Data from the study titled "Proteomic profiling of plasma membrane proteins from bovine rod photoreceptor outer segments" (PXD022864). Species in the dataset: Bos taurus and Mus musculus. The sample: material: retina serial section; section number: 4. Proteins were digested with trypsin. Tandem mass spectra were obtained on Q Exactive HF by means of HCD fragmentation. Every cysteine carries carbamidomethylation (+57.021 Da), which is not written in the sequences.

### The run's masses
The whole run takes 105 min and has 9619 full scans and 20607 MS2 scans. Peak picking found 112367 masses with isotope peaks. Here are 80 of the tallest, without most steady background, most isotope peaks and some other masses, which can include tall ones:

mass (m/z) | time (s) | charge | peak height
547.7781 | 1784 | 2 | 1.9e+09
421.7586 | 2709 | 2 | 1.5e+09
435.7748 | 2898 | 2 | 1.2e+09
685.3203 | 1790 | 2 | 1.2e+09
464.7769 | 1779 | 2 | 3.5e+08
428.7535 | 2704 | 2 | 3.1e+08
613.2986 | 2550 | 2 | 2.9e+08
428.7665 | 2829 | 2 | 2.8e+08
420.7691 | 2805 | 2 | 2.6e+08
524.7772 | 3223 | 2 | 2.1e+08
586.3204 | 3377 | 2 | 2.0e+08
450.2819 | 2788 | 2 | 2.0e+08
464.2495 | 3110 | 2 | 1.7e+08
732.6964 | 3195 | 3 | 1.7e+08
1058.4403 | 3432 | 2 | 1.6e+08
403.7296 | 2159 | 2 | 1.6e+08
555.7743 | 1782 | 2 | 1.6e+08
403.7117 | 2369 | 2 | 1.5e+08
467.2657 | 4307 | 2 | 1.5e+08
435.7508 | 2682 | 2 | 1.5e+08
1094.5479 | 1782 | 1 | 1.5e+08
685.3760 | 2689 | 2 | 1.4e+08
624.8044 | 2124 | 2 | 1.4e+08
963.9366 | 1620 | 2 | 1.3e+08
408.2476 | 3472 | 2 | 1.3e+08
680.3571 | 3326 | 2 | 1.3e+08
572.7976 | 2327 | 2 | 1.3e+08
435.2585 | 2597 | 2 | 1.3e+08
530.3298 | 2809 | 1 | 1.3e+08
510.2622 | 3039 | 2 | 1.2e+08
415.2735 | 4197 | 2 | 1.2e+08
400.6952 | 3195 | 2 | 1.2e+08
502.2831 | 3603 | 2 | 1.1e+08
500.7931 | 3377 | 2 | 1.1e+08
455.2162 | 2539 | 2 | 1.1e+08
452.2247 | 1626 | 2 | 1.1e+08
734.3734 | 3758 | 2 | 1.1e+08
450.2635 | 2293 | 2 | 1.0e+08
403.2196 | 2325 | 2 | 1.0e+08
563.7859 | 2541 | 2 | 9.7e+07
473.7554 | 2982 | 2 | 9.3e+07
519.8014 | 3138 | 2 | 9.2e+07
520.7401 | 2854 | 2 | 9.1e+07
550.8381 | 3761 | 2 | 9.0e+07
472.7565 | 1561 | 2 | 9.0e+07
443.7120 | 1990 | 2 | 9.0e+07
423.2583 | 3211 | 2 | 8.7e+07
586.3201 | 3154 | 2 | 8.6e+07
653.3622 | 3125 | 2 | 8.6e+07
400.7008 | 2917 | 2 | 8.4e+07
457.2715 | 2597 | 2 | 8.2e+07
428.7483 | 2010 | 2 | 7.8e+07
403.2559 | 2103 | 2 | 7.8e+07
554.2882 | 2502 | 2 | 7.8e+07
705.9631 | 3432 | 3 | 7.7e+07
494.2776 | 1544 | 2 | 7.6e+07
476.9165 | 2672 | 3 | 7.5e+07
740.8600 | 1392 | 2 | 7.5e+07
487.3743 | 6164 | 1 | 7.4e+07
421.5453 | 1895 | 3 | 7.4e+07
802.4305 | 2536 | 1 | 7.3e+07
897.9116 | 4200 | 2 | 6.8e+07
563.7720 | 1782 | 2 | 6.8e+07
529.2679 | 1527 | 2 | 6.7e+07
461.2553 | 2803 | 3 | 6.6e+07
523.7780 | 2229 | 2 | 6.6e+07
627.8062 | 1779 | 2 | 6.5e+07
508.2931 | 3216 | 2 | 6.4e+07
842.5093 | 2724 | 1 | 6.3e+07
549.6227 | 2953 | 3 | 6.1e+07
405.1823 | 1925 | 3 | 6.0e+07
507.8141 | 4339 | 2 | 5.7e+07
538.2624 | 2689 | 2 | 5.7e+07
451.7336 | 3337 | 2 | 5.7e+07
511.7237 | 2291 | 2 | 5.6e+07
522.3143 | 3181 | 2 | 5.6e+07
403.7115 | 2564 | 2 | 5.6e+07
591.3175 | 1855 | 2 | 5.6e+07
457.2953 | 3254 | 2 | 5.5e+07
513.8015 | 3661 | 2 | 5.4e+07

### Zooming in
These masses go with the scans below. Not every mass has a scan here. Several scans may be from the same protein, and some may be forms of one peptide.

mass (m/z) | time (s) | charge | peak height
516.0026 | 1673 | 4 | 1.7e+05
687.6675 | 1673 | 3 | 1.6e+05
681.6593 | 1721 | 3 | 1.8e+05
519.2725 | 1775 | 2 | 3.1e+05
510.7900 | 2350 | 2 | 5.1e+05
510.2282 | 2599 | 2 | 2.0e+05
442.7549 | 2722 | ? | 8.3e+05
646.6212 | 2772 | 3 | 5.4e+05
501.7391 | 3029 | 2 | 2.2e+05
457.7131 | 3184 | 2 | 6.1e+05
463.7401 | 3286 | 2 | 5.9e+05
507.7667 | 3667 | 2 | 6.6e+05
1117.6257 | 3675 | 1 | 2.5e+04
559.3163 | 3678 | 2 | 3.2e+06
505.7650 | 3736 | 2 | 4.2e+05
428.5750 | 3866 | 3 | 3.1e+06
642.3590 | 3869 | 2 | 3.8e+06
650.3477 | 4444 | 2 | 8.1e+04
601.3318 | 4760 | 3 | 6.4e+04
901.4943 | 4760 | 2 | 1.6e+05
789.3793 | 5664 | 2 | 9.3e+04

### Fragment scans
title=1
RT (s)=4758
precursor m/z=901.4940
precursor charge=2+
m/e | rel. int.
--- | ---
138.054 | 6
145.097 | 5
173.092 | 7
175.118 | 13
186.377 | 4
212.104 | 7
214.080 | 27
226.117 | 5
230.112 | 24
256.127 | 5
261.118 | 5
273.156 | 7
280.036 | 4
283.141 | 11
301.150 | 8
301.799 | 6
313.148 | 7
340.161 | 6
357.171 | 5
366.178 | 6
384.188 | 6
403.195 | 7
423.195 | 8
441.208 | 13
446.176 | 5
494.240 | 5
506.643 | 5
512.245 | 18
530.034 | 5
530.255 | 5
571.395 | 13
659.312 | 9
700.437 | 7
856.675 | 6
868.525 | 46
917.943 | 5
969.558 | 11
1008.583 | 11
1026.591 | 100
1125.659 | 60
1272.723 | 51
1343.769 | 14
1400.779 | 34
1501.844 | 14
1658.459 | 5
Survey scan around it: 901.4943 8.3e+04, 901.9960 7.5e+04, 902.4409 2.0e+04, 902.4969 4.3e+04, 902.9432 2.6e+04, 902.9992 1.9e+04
Top candidate: TAGATGAFVGTPAEVALIR
How sure: near certain
Competing matches: none in contention
Identified fragments: 1026.591 y10; 1125.659 y11; 1272.723 y12; 868.525 y8; 1400.779 y14; 230.112 b3; 512.245 b7-H2O; 1343.769 y13; 1501.844 y15; 571.395 y5; 175.118 y1; 441.208 b6-H2O; 283.141 b4-H2O; 969.558 y9; 1008.583 y10-H2O; 659.312 b8-H2O; 301.150 b4; 212.104 b3-H2O; 173.092 b2; 273.156 a4; 700.437 y6; 384.188 b5-H2O; 256.127 int. GTP; 530.255 b7; 145.097 a2

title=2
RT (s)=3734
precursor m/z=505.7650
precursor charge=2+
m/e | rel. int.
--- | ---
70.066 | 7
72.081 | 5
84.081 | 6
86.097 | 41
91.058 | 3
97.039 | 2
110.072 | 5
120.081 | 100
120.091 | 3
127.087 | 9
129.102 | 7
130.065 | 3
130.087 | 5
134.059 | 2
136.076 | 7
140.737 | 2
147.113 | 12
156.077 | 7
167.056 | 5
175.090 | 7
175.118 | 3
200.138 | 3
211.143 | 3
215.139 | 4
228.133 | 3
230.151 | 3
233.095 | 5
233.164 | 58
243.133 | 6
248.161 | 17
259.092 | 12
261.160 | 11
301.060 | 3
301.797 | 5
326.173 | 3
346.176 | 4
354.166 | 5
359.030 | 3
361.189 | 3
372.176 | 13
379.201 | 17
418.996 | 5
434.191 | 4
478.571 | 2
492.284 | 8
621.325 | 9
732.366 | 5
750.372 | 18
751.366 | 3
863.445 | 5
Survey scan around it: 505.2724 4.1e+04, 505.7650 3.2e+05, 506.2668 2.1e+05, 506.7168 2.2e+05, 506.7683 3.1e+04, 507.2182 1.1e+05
Top candidate: FLEEIMTK
How sure: near certain
Competing matches: none in contention
Identified fragments: 120.081 imm. F; 233.164 a2; 86.097 imm. L/I; 750.372 y6; 379.201 y3; 248.161 y2; 372.176 int. LEE; 147.113 y1; 259.092 int. EE; 261.160 b2; 621.325 y5; 492.284 y4; 129.102 y1-H2O; 243.133 int. LE; 84.081 imm. K-NH3; 233.095 int. MT; 863.445 y7; 354.166 int. LEE-H2O; 130.087 y1-NH3; 732.366 y6-H2O; 215.139 int. LE-CO; 346.176 int. IMT; 361.189 y3-H2O; 230.151 y2-H2O

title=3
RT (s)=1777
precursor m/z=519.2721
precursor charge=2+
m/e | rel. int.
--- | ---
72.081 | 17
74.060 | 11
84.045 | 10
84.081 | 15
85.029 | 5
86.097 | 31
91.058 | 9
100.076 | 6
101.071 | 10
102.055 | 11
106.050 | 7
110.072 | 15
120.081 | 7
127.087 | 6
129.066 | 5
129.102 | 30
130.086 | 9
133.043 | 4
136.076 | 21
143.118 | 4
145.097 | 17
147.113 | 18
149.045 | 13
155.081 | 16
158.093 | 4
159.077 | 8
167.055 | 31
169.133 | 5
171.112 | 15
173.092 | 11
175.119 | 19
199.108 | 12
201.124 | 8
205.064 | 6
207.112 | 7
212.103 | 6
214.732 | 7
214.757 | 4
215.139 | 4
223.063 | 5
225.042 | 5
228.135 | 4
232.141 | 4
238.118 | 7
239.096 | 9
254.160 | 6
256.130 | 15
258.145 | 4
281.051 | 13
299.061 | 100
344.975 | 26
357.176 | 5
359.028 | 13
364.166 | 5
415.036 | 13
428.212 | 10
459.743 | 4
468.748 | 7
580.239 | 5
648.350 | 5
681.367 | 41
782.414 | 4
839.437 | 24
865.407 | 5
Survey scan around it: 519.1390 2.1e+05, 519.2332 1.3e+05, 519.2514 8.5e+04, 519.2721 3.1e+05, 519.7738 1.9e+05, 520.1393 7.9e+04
Top candidate: TPGTPRPPGAS
How sure: near certain
Competing matches: none in contention
Identified fragments: 681.367 y7; 839.437 y9; 256.130 b3; 171.112 a2; 199.108 b2; 74.060 a1; 428.212 y5; 159.077 y2-H2O; 468.748 y10(2+); 106.050 y1; 238.118 b3-H2O; 357.176 b4; 782.414 y8; 228.135 a3; 459.743 y10-H2O(2+)

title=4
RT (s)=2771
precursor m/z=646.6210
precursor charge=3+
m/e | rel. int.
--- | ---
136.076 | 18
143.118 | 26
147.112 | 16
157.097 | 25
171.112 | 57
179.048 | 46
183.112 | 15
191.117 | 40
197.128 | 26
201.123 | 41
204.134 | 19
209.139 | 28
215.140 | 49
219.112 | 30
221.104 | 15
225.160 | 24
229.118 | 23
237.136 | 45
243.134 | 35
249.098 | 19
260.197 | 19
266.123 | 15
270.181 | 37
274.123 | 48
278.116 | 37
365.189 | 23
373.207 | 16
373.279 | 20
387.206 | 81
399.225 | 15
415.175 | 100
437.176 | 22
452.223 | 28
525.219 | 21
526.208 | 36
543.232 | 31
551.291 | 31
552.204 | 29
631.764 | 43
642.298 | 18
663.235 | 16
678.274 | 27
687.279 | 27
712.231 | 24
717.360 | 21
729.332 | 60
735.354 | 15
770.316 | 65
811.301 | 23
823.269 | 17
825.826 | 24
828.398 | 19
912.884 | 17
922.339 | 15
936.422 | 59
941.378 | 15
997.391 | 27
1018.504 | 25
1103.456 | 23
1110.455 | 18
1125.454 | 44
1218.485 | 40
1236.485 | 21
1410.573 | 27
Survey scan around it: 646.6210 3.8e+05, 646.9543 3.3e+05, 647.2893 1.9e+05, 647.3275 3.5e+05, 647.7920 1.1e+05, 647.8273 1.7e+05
Top candidate: LGVEPSHDDCVSVQHVC
How sure: near certain
Competing matches: none in contention
Identified fragments: 415.175 y3; 770.316 y13(2+); 729.332 y6; 171.112 b2; 179.048 y1; 1218.485 y10; 270.181 b3; 278.116 y2; 526.208 y4-NH3; 543.232 y4; 552.204 int. PSHDD; 452.223 int. SVQH; 678.274 y11(2+); 143.118 a2; 712.231 int. PSHDDC; 825.826 y14-H2O(2+); 365.189 int. VQH; 1103.456 y9; 437.176 int. PSHD; 525.219 y4-H2O; 828.398 y7; 642.298 y5; 1110.455 b10; 912.884 y16(2+); 399.225 b4

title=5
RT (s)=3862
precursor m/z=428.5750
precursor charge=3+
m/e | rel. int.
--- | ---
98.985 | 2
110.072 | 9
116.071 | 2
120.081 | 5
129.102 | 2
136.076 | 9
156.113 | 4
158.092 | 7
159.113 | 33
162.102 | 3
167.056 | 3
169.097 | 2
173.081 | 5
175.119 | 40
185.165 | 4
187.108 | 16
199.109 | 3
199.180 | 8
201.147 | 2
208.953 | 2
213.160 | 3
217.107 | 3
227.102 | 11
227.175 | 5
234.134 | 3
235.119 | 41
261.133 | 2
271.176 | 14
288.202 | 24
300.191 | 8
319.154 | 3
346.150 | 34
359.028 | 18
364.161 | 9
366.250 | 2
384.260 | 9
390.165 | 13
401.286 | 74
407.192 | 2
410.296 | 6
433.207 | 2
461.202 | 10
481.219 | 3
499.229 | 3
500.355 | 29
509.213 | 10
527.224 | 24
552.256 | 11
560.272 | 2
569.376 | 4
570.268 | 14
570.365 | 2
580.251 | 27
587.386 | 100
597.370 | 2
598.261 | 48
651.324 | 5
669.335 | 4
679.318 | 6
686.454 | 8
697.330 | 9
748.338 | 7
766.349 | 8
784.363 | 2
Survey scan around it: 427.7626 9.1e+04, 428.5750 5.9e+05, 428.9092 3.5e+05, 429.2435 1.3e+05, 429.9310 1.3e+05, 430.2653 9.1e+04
Top candidate: HPEYAVSVLLR
How sure: near certain
Competing matches: none in contention
Identified fragments: 587.386 y5; 401.286 y3; 598.261 b5; 235.119 b2; 175.119 y1; 346.150 b3-H2O; 159.113 int. VS-CO; 500.355 y4; 580.251 b5-H2O; 288.202 y2; 527.224 b4; 187.108 int. VS; 570.268 a5; 271.176 y2-NH3; 390.165 int. PEY; 227.102 int. PE; 461.202 int. PEYA; 509.213 b4-H2O; 110.072 imm. H; 136.076 imm. Y; 364.161 b3; 697.330 b6; 384.260 y3-NH3; 766.349 b7-H2O; 300.191 int. SVL; 199.180 int. LL-CO; 686.454 y6; 158.092 y1-NH3; 679.318 b6-H2O; 227.175 int. LL; 185.165 int. VL-CO; 569.376 y5-H2O; 669.335 a6; 499.229 a4; 199.109 int. PE-CO; 213.160 int. VL; 217.107 b2-H2O; 169.097 int. VS-H2O; 784.363 b7; 201.147 y3(2+); 570.365 y5-NH3; 560.272 int. PEYAV

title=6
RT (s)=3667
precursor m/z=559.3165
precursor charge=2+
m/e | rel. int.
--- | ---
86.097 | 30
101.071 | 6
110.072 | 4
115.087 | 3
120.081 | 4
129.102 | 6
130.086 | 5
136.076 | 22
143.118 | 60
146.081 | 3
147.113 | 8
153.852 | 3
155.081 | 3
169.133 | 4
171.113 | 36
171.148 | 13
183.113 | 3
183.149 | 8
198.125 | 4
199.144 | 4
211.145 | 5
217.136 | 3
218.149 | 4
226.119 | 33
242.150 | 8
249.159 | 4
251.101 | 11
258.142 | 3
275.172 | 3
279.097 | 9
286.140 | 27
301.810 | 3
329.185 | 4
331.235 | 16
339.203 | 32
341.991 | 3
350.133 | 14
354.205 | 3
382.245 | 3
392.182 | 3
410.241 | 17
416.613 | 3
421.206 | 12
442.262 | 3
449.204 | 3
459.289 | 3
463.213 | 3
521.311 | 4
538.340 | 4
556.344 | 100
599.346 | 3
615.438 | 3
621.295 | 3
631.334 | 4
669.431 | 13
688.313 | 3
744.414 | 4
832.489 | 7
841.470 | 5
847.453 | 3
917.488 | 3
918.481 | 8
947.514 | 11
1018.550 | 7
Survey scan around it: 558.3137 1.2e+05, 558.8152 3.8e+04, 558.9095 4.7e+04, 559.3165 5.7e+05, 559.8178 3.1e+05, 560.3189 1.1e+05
Top candidate: VADYIPQLAK
How sure: near certain
Competing matches: none in contention
Identified fragments: 556.344 y5; 143.118 a2; 171.113 b2; 226.119 int. PQ; 339.203 int. IPQ; 86.097 imm. L/I; 286.140 b3; 136.076 imm. Y; 410.241 int. PQLA; 331.235 y3; 350.133 int. ADY; 669.431 y6; 421.206 a4; 947.514 y8; 251.101 int. DY-CO; 279.097 int. DY; 147.113 y1; 242.150 int. QL; 183.149 int. IP-CO; 832.489 y7; 1018.550 y9; 129.102 y1-H2O; 101.071 imm. Q; 130.086 y1-NH3; 211.145 int. IP; 218.149 y2; 198.125 int. PQ-CO; 459.289 y4; 258.142 a3; 449.204 b4; 392.182 int. DYI; 442.262 y4-NH3

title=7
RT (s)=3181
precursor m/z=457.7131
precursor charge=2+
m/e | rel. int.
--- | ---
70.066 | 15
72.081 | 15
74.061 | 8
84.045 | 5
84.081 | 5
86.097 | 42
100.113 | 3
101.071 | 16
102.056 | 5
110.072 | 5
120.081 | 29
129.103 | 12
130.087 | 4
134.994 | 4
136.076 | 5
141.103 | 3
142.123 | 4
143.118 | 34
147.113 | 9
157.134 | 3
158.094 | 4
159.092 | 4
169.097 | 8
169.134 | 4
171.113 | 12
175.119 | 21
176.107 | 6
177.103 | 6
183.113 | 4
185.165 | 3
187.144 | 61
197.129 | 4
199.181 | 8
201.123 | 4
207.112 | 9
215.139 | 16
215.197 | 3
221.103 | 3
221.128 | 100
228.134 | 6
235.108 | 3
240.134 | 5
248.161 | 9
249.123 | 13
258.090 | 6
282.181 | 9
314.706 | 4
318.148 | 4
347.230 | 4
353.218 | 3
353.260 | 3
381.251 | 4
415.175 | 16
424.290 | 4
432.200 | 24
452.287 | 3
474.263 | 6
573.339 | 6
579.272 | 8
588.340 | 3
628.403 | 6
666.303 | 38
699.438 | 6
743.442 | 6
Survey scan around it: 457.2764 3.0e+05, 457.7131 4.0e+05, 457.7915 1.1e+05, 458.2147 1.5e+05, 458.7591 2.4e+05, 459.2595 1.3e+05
Top candidate: TFSFPCR
How sure: very likely
Competing matches: none in contention
Identified fragments: 221.128 a2; 666.303 y5; 120.081 imm. F; 432.200 y3; 175.119 y1; 415.175 y3-NH3; 70.066 imm. P; 249.123 b2; 579.272 y4; 74.061 a1; 158.094 y1-NH3; 318.148 b3-H2O

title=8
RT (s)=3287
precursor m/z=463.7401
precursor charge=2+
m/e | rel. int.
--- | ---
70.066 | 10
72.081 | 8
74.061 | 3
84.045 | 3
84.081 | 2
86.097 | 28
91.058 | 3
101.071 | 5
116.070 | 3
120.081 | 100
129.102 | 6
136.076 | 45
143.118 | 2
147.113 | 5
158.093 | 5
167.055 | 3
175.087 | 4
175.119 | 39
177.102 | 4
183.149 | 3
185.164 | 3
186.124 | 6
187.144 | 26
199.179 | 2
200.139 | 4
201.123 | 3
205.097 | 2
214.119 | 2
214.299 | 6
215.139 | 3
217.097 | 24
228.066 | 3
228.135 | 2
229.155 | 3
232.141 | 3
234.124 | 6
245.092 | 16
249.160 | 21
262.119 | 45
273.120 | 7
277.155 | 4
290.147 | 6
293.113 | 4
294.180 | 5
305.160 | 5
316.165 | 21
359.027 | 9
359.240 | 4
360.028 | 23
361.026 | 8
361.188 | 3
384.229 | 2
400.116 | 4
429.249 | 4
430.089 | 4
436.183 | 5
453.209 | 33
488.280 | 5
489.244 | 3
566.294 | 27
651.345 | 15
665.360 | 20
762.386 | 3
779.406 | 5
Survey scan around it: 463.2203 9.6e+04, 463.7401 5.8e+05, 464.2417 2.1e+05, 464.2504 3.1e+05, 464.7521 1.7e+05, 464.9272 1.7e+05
Top candidate: FNVLYDR
How sure: near certain
Competing matches: none in contention
Identified fragments: 120.081 imm. F; 262.119 b2; 136.076 imm. Y; 175.119 y1; 453.209 y3; 86.097 imm. L/I; 566.294 y4; 249.160 int. LY-CO; 665.360 y5; 245.092 b2-NH3; 72.081 imm. V; 273.120 y2-NH3; 186.124 int. NV-CO; 234.124 a2; 290.147 y2; 779.406 y6; 158.093 y1-NH3; 436.183 y3-NH3; 277.155 int. LY; 361.188 b3; 762.386 y6-NH3; 214.119 int. NV

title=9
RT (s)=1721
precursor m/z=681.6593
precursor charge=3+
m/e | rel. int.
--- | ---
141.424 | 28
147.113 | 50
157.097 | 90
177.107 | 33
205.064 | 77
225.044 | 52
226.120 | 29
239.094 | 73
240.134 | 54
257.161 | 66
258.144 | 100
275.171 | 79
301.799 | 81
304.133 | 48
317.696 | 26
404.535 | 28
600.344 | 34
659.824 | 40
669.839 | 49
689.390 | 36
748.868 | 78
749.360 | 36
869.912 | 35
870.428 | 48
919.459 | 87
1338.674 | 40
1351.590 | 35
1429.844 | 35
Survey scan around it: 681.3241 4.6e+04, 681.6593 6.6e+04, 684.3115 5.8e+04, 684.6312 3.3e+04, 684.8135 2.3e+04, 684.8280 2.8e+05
Top candidate: unknown

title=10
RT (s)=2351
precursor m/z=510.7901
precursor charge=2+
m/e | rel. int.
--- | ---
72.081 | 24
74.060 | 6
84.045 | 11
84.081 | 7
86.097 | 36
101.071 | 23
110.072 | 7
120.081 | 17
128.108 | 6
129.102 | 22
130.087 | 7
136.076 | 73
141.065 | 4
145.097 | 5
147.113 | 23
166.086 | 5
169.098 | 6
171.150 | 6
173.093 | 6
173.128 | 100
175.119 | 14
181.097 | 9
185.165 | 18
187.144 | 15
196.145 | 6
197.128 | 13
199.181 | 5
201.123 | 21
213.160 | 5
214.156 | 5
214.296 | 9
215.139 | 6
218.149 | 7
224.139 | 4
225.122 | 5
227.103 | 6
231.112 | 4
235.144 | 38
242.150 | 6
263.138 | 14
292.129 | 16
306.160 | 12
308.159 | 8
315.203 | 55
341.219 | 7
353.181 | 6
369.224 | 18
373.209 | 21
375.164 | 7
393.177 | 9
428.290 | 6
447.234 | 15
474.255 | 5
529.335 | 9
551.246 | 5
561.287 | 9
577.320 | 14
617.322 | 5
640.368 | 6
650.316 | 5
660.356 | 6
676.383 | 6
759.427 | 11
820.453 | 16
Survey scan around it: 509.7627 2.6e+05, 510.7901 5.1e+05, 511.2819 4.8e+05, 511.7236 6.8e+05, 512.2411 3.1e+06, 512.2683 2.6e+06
Top candidate: TVYQTLPAK
How sure: near certain
Competing matches: none in contention
Identified fragments: 173.128 a2; 136.076 imm. Y; 315.203 y3; 235.144 int. VY-CO; 86.097 imm. L/I; 72.081 imm. V; 101.071 imm. Q; 147.113 y1; 129.102 y1-H2O; 201.123 b2; 292.129 int. YQ; 820.453 y7; 187.144 int. TL-CO; 263.138 int. VY; 197.128 int. TL-H2O; 84.045 imm. Q-NH3; 529.335 y5; 393.177 int. YQT; 218.149 y2; 375.164 int. YQT-H2O; 130.087 y1-NH3; 84.081 imm. K-NH3; 74.060 a1; 640.368 y6-NH3; 169.098 int. PA; 215.139 int. TL; 428.290 y4

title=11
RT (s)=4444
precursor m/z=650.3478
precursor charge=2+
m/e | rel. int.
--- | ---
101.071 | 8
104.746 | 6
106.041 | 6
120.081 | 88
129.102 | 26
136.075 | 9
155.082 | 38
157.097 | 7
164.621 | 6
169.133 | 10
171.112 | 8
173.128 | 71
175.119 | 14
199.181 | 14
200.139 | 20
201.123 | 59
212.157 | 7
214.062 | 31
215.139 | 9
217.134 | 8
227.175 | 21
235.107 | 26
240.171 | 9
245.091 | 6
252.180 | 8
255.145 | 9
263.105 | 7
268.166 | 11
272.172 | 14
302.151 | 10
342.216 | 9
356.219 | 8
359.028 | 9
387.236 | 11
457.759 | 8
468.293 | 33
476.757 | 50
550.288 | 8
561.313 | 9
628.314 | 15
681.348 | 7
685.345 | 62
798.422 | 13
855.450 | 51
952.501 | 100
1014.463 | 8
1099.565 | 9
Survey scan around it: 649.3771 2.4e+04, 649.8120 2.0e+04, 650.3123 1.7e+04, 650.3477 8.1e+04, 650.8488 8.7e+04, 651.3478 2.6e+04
Top candidate: SIFPGIGCPVPR
How sure: near certain
Competing matches: none in contention
Identified fragments: 952.501 y9; 120.081 imm. F; 173.128 a2; 685.345 y6; 201.123 b2; 855.450 y8; 476.757 y9(2+); 155.082 int. PG; 468.293 y4; 628.314 y5; 175.119 y1; 272.172 y2; 798.422 y7; 268.166 int. PGI; 302.151 int. FPG; 255.145 y2-NH3; 1099.565 y10; 550.288 y10(2+); 171.112 int. GI

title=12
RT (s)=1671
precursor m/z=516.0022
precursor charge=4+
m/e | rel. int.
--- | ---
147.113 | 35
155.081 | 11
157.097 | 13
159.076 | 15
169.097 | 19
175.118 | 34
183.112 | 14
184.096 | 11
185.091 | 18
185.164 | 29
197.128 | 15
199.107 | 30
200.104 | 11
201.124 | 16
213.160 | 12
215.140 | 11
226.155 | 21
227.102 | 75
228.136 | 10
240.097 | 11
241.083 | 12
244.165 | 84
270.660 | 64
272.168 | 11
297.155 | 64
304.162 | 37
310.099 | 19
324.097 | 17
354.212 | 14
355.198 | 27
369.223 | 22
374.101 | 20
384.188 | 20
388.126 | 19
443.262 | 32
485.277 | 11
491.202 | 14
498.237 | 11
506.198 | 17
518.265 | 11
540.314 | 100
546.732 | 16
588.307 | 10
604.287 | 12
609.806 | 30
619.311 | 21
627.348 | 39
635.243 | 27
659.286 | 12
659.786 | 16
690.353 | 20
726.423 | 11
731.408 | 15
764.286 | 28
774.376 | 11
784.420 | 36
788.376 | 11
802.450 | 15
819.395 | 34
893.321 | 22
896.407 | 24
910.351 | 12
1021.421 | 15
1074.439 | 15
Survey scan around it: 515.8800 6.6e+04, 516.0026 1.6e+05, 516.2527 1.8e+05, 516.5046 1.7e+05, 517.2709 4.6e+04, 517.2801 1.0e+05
Top candidate: QEQHEEEKAPEVSPAQPK
How sure: very likely
Competing matches: none in contention
Identified fragments: 540.314 y5; 244.165 y2; 270.660 y5(2+); 297.155 int. PAQ; 627.348 y6; 147.113 y1; 443.262 y4; 764.286 b6-NH3; 355.198 y3-NH3; 635.243 b5-NH3; 893.321 b7-NH3; 226.155 y2-H2O; 384.188 int. SPAQ; 506.198 b4-NH3; 546.732 b9-NH3(2+); 659.786 b11-NH3(2+); 1021.421 b8-NH3; 354.212 y3-H2O; 910.351 b7; 241.083 b2-NH3; 659.286 b11-H2O(2+); 240.097 b2-H2O; 726.423 y7

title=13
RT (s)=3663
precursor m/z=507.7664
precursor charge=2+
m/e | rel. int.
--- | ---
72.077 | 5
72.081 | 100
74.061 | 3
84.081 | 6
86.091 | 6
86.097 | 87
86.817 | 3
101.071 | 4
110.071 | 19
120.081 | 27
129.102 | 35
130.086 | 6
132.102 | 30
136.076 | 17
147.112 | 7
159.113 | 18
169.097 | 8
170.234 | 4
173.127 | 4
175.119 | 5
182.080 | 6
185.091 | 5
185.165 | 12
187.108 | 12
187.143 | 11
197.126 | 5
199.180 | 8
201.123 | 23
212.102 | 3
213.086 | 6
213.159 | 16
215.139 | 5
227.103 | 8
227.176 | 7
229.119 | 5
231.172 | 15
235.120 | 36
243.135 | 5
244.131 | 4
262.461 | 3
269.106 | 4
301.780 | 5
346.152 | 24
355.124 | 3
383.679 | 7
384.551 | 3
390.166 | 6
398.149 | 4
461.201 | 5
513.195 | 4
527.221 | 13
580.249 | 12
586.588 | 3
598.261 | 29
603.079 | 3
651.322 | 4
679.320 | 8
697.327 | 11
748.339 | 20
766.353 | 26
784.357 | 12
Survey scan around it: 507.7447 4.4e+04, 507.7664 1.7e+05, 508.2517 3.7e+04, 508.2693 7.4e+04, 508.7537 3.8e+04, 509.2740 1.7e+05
Compared with scan 5, this peptide measures about 269.18 Da lighter. The peaks in common include that scan's b2, b4, b5, b6 and b7. Shifted by that mass: that scan's y3 to 132.102 (y1 here), y4 to 231.172 (y2 here).
Top candidate: HPEYAVSVL
How sure: near certain
Competing matches: none in contention
Identified fragments: 72.081 imm. V; 86.097 imm. L/I; 235.120 b2; 132.102 y1; 598.261 b5; 766.353 b7-H2O; 346.152 b3-H2O; 110.071 imm. H; 159.113 int. VS-CO; 136.076 imm. Y; 213.159 y2-H2O; 231.172 y2; 527.221 b4; 580.249 b5-H2O; 187.108 int. VS; 784.357 b7; 697.327 b6; 679.320 b6-H2O; 227.103 int. PE; 169.097 int. VS-H2O; 383.679 b7-H2O(2+); 390.166 int. PEY; 461.201 int. PEYA

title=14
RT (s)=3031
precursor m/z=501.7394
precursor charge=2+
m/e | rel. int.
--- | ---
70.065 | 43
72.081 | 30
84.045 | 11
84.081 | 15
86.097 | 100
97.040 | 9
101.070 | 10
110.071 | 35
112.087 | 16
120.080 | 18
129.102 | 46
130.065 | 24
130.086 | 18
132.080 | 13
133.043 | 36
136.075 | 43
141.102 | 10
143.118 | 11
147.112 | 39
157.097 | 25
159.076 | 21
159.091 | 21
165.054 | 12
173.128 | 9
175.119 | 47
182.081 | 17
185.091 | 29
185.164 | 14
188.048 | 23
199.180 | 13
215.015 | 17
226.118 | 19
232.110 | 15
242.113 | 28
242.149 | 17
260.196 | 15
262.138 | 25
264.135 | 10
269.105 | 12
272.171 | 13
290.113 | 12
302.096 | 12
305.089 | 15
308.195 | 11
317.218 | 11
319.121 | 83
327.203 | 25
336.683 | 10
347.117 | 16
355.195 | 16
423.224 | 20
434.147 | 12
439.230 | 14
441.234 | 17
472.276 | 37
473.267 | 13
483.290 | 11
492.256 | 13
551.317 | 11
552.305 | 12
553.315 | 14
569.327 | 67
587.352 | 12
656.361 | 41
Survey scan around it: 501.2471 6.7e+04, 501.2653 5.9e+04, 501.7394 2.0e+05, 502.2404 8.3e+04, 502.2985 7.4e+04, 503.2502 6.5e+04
Top candidate: CWSPPLDK
How sure: near certain
Competing matches: none in contention
Identified fragments: 86.097 imm. L/I; 319.121 a2; 569.327 y5; 129.102 y1-H2O; 70.065 imm. P; 656.361 y6; 147.112 y1; 472.276 y4; 133.043 a1; 262.138 y2; 159.091 imm. W; 423.224 int. PPLD; 130.086 y1-NH3; 347.117 b2; 84.081 imm. K-NH3; 434.147 b3; 552.305 y5-NH3; 551.317 y5-H2O; 308.195 int. PPL

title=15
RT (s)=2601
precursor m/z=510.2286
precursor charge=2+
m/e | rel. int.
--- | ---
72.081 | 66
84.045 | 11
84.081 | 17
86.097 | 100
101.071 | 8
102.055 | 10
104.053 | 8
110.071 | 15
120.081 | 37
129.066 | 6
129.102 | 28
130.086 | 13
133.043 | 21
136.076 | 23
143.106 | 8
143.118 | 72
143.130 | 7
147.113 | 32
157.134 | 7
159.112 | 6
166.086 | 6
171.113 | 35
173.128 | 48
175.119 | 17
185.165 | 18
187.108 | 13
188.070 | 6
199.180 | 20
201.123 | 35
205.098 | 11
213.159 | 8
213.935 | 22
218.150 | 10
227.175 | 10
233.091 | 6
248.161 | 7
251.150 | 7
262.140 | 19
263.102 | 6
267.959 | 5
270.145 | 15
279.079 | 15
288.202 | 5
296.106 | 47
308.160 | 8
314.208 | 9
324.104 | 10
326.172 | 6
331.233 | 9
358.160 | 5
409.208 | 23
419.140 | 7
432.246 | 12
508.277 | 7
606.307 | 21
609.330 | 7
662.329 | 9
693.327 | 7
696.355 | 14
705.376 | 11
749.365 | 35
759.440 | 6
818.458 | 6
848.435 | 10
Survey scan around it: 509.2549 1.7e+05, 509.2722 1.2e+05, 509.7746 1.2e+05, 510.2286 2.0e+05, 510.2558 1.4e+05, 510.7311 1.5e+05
Top candidate: CYSTVFDK
How sure: very likely
Competing matches: none in contention
Identified fragments: 72.081 imm. V; 296.106 a2; 120.081 imm. F; 147.113 y1; 129.102 y1-H2O; 409.208 y3; 136.076 imm. Y; 133.043 a1; 262.140 y2; 84.081 imm. K-NH3; 696.355 y6; 130.086 y1-NH3; 324.104 b2; 508.277 y4; 609.330 y5

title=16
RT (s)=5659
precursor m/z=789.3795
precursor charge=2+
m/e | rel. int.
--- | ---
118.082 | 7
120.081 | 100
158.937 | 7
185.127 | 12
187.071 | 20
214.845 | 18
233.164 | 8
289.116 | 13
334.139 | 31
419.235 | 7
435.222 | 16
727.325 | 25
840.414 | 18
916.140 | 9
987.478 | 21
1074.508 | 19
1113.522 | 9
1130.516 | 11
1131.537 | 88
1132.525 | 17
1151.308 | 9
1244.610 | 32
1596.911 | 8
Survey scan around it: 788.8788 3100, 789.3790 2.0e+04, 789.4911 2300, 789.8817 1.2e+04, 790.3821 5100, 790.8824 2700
Top candidate: DAFLGSFLYEYSR[Label:13C(6)15N(4)]
How sure: near certain
Competing matches: none in contention
Identified fragments: 120.081 imm. F; 1131.537 y9; 1244.610 y10; 334.139 b3; 727.325 y5; 987.478 y7; 187.071 b2; 1074.508 y8; 840.414 y6; 435.222 y3; 185.127 y1; 1113.522 y9-H2O

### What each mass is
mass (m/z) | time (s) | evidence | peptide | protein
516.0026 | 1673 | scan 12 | QEQHEEEKAPEVSPAQPK | Prrc2c
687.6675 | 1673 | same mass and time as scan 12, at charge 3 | QEQHEEEKAPEVSPAQPK | Prrc2c
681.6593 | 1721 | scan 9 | not assigned | -
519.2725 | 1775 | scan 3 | TPGTPRPPGAS | Ccdc9
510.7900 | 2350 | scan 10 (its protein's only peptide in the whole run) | TVYQTLPAK | Osbp2 (rests on one peptide)
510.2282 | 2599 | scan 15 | CYSTVFDK | ALB
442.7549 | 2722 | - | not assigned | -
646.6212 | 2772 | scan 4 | LGVEPSHDDCVSVQHVC | Hk1
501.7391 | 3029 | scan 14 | CWSPPLDK | Gls
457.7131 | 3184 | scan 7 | TFSFPCR | Hk1 (or a close relative)
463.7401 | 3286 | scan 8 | FNVLYDR | Cops6
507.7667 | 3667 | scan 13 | HPEYAVSVL | ALB
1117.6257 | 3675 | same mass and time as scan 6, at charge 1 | VADYIPQLAK | Gls
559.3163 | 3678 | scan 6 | VADYIPQLAK | Gls
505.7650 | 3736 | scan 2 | FLEEIMTK | Impdh2
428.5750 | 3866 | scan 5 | HPEYAVSVLLR | ALB
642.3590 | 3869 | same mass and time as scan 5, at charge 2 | HPEYAVSVLLR | ALB
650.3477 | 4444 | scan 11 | SIFPGIGCPVPR | Marchf5
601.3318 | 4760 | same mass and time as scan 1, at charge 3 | TAGATGAFVGTPAEVALIR | Slc25a11
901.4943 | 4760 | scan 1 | TAGATGAFVGTPAEVALIR | Slc25a11
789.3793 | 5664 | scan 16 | DAFLGSFLYEYSR[Label:13C(6)15N(4)] | ALB

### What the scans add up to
- Scans 4 and 7: 2 peptides of Hexokinase-1 (Hk1, P17710). These scans cover residues 209-215 and 415-431 of its 974 residues. 1 of the peptides could also come from a close relative.
- Scans 5, 13, 15 and 16: 4 peptides of Albumin (ALB, P02769, Bos taurus). These scans cover residues 347-359, 361-371 and 392-399 of its 607 residues.
- Scans 6 and 14: 2 peptides of Glutaminase kidney isoform, mitochondrial (Gls, D3Z7P3). These scans cover residues 251-260 and 505-512 of its 674 residues.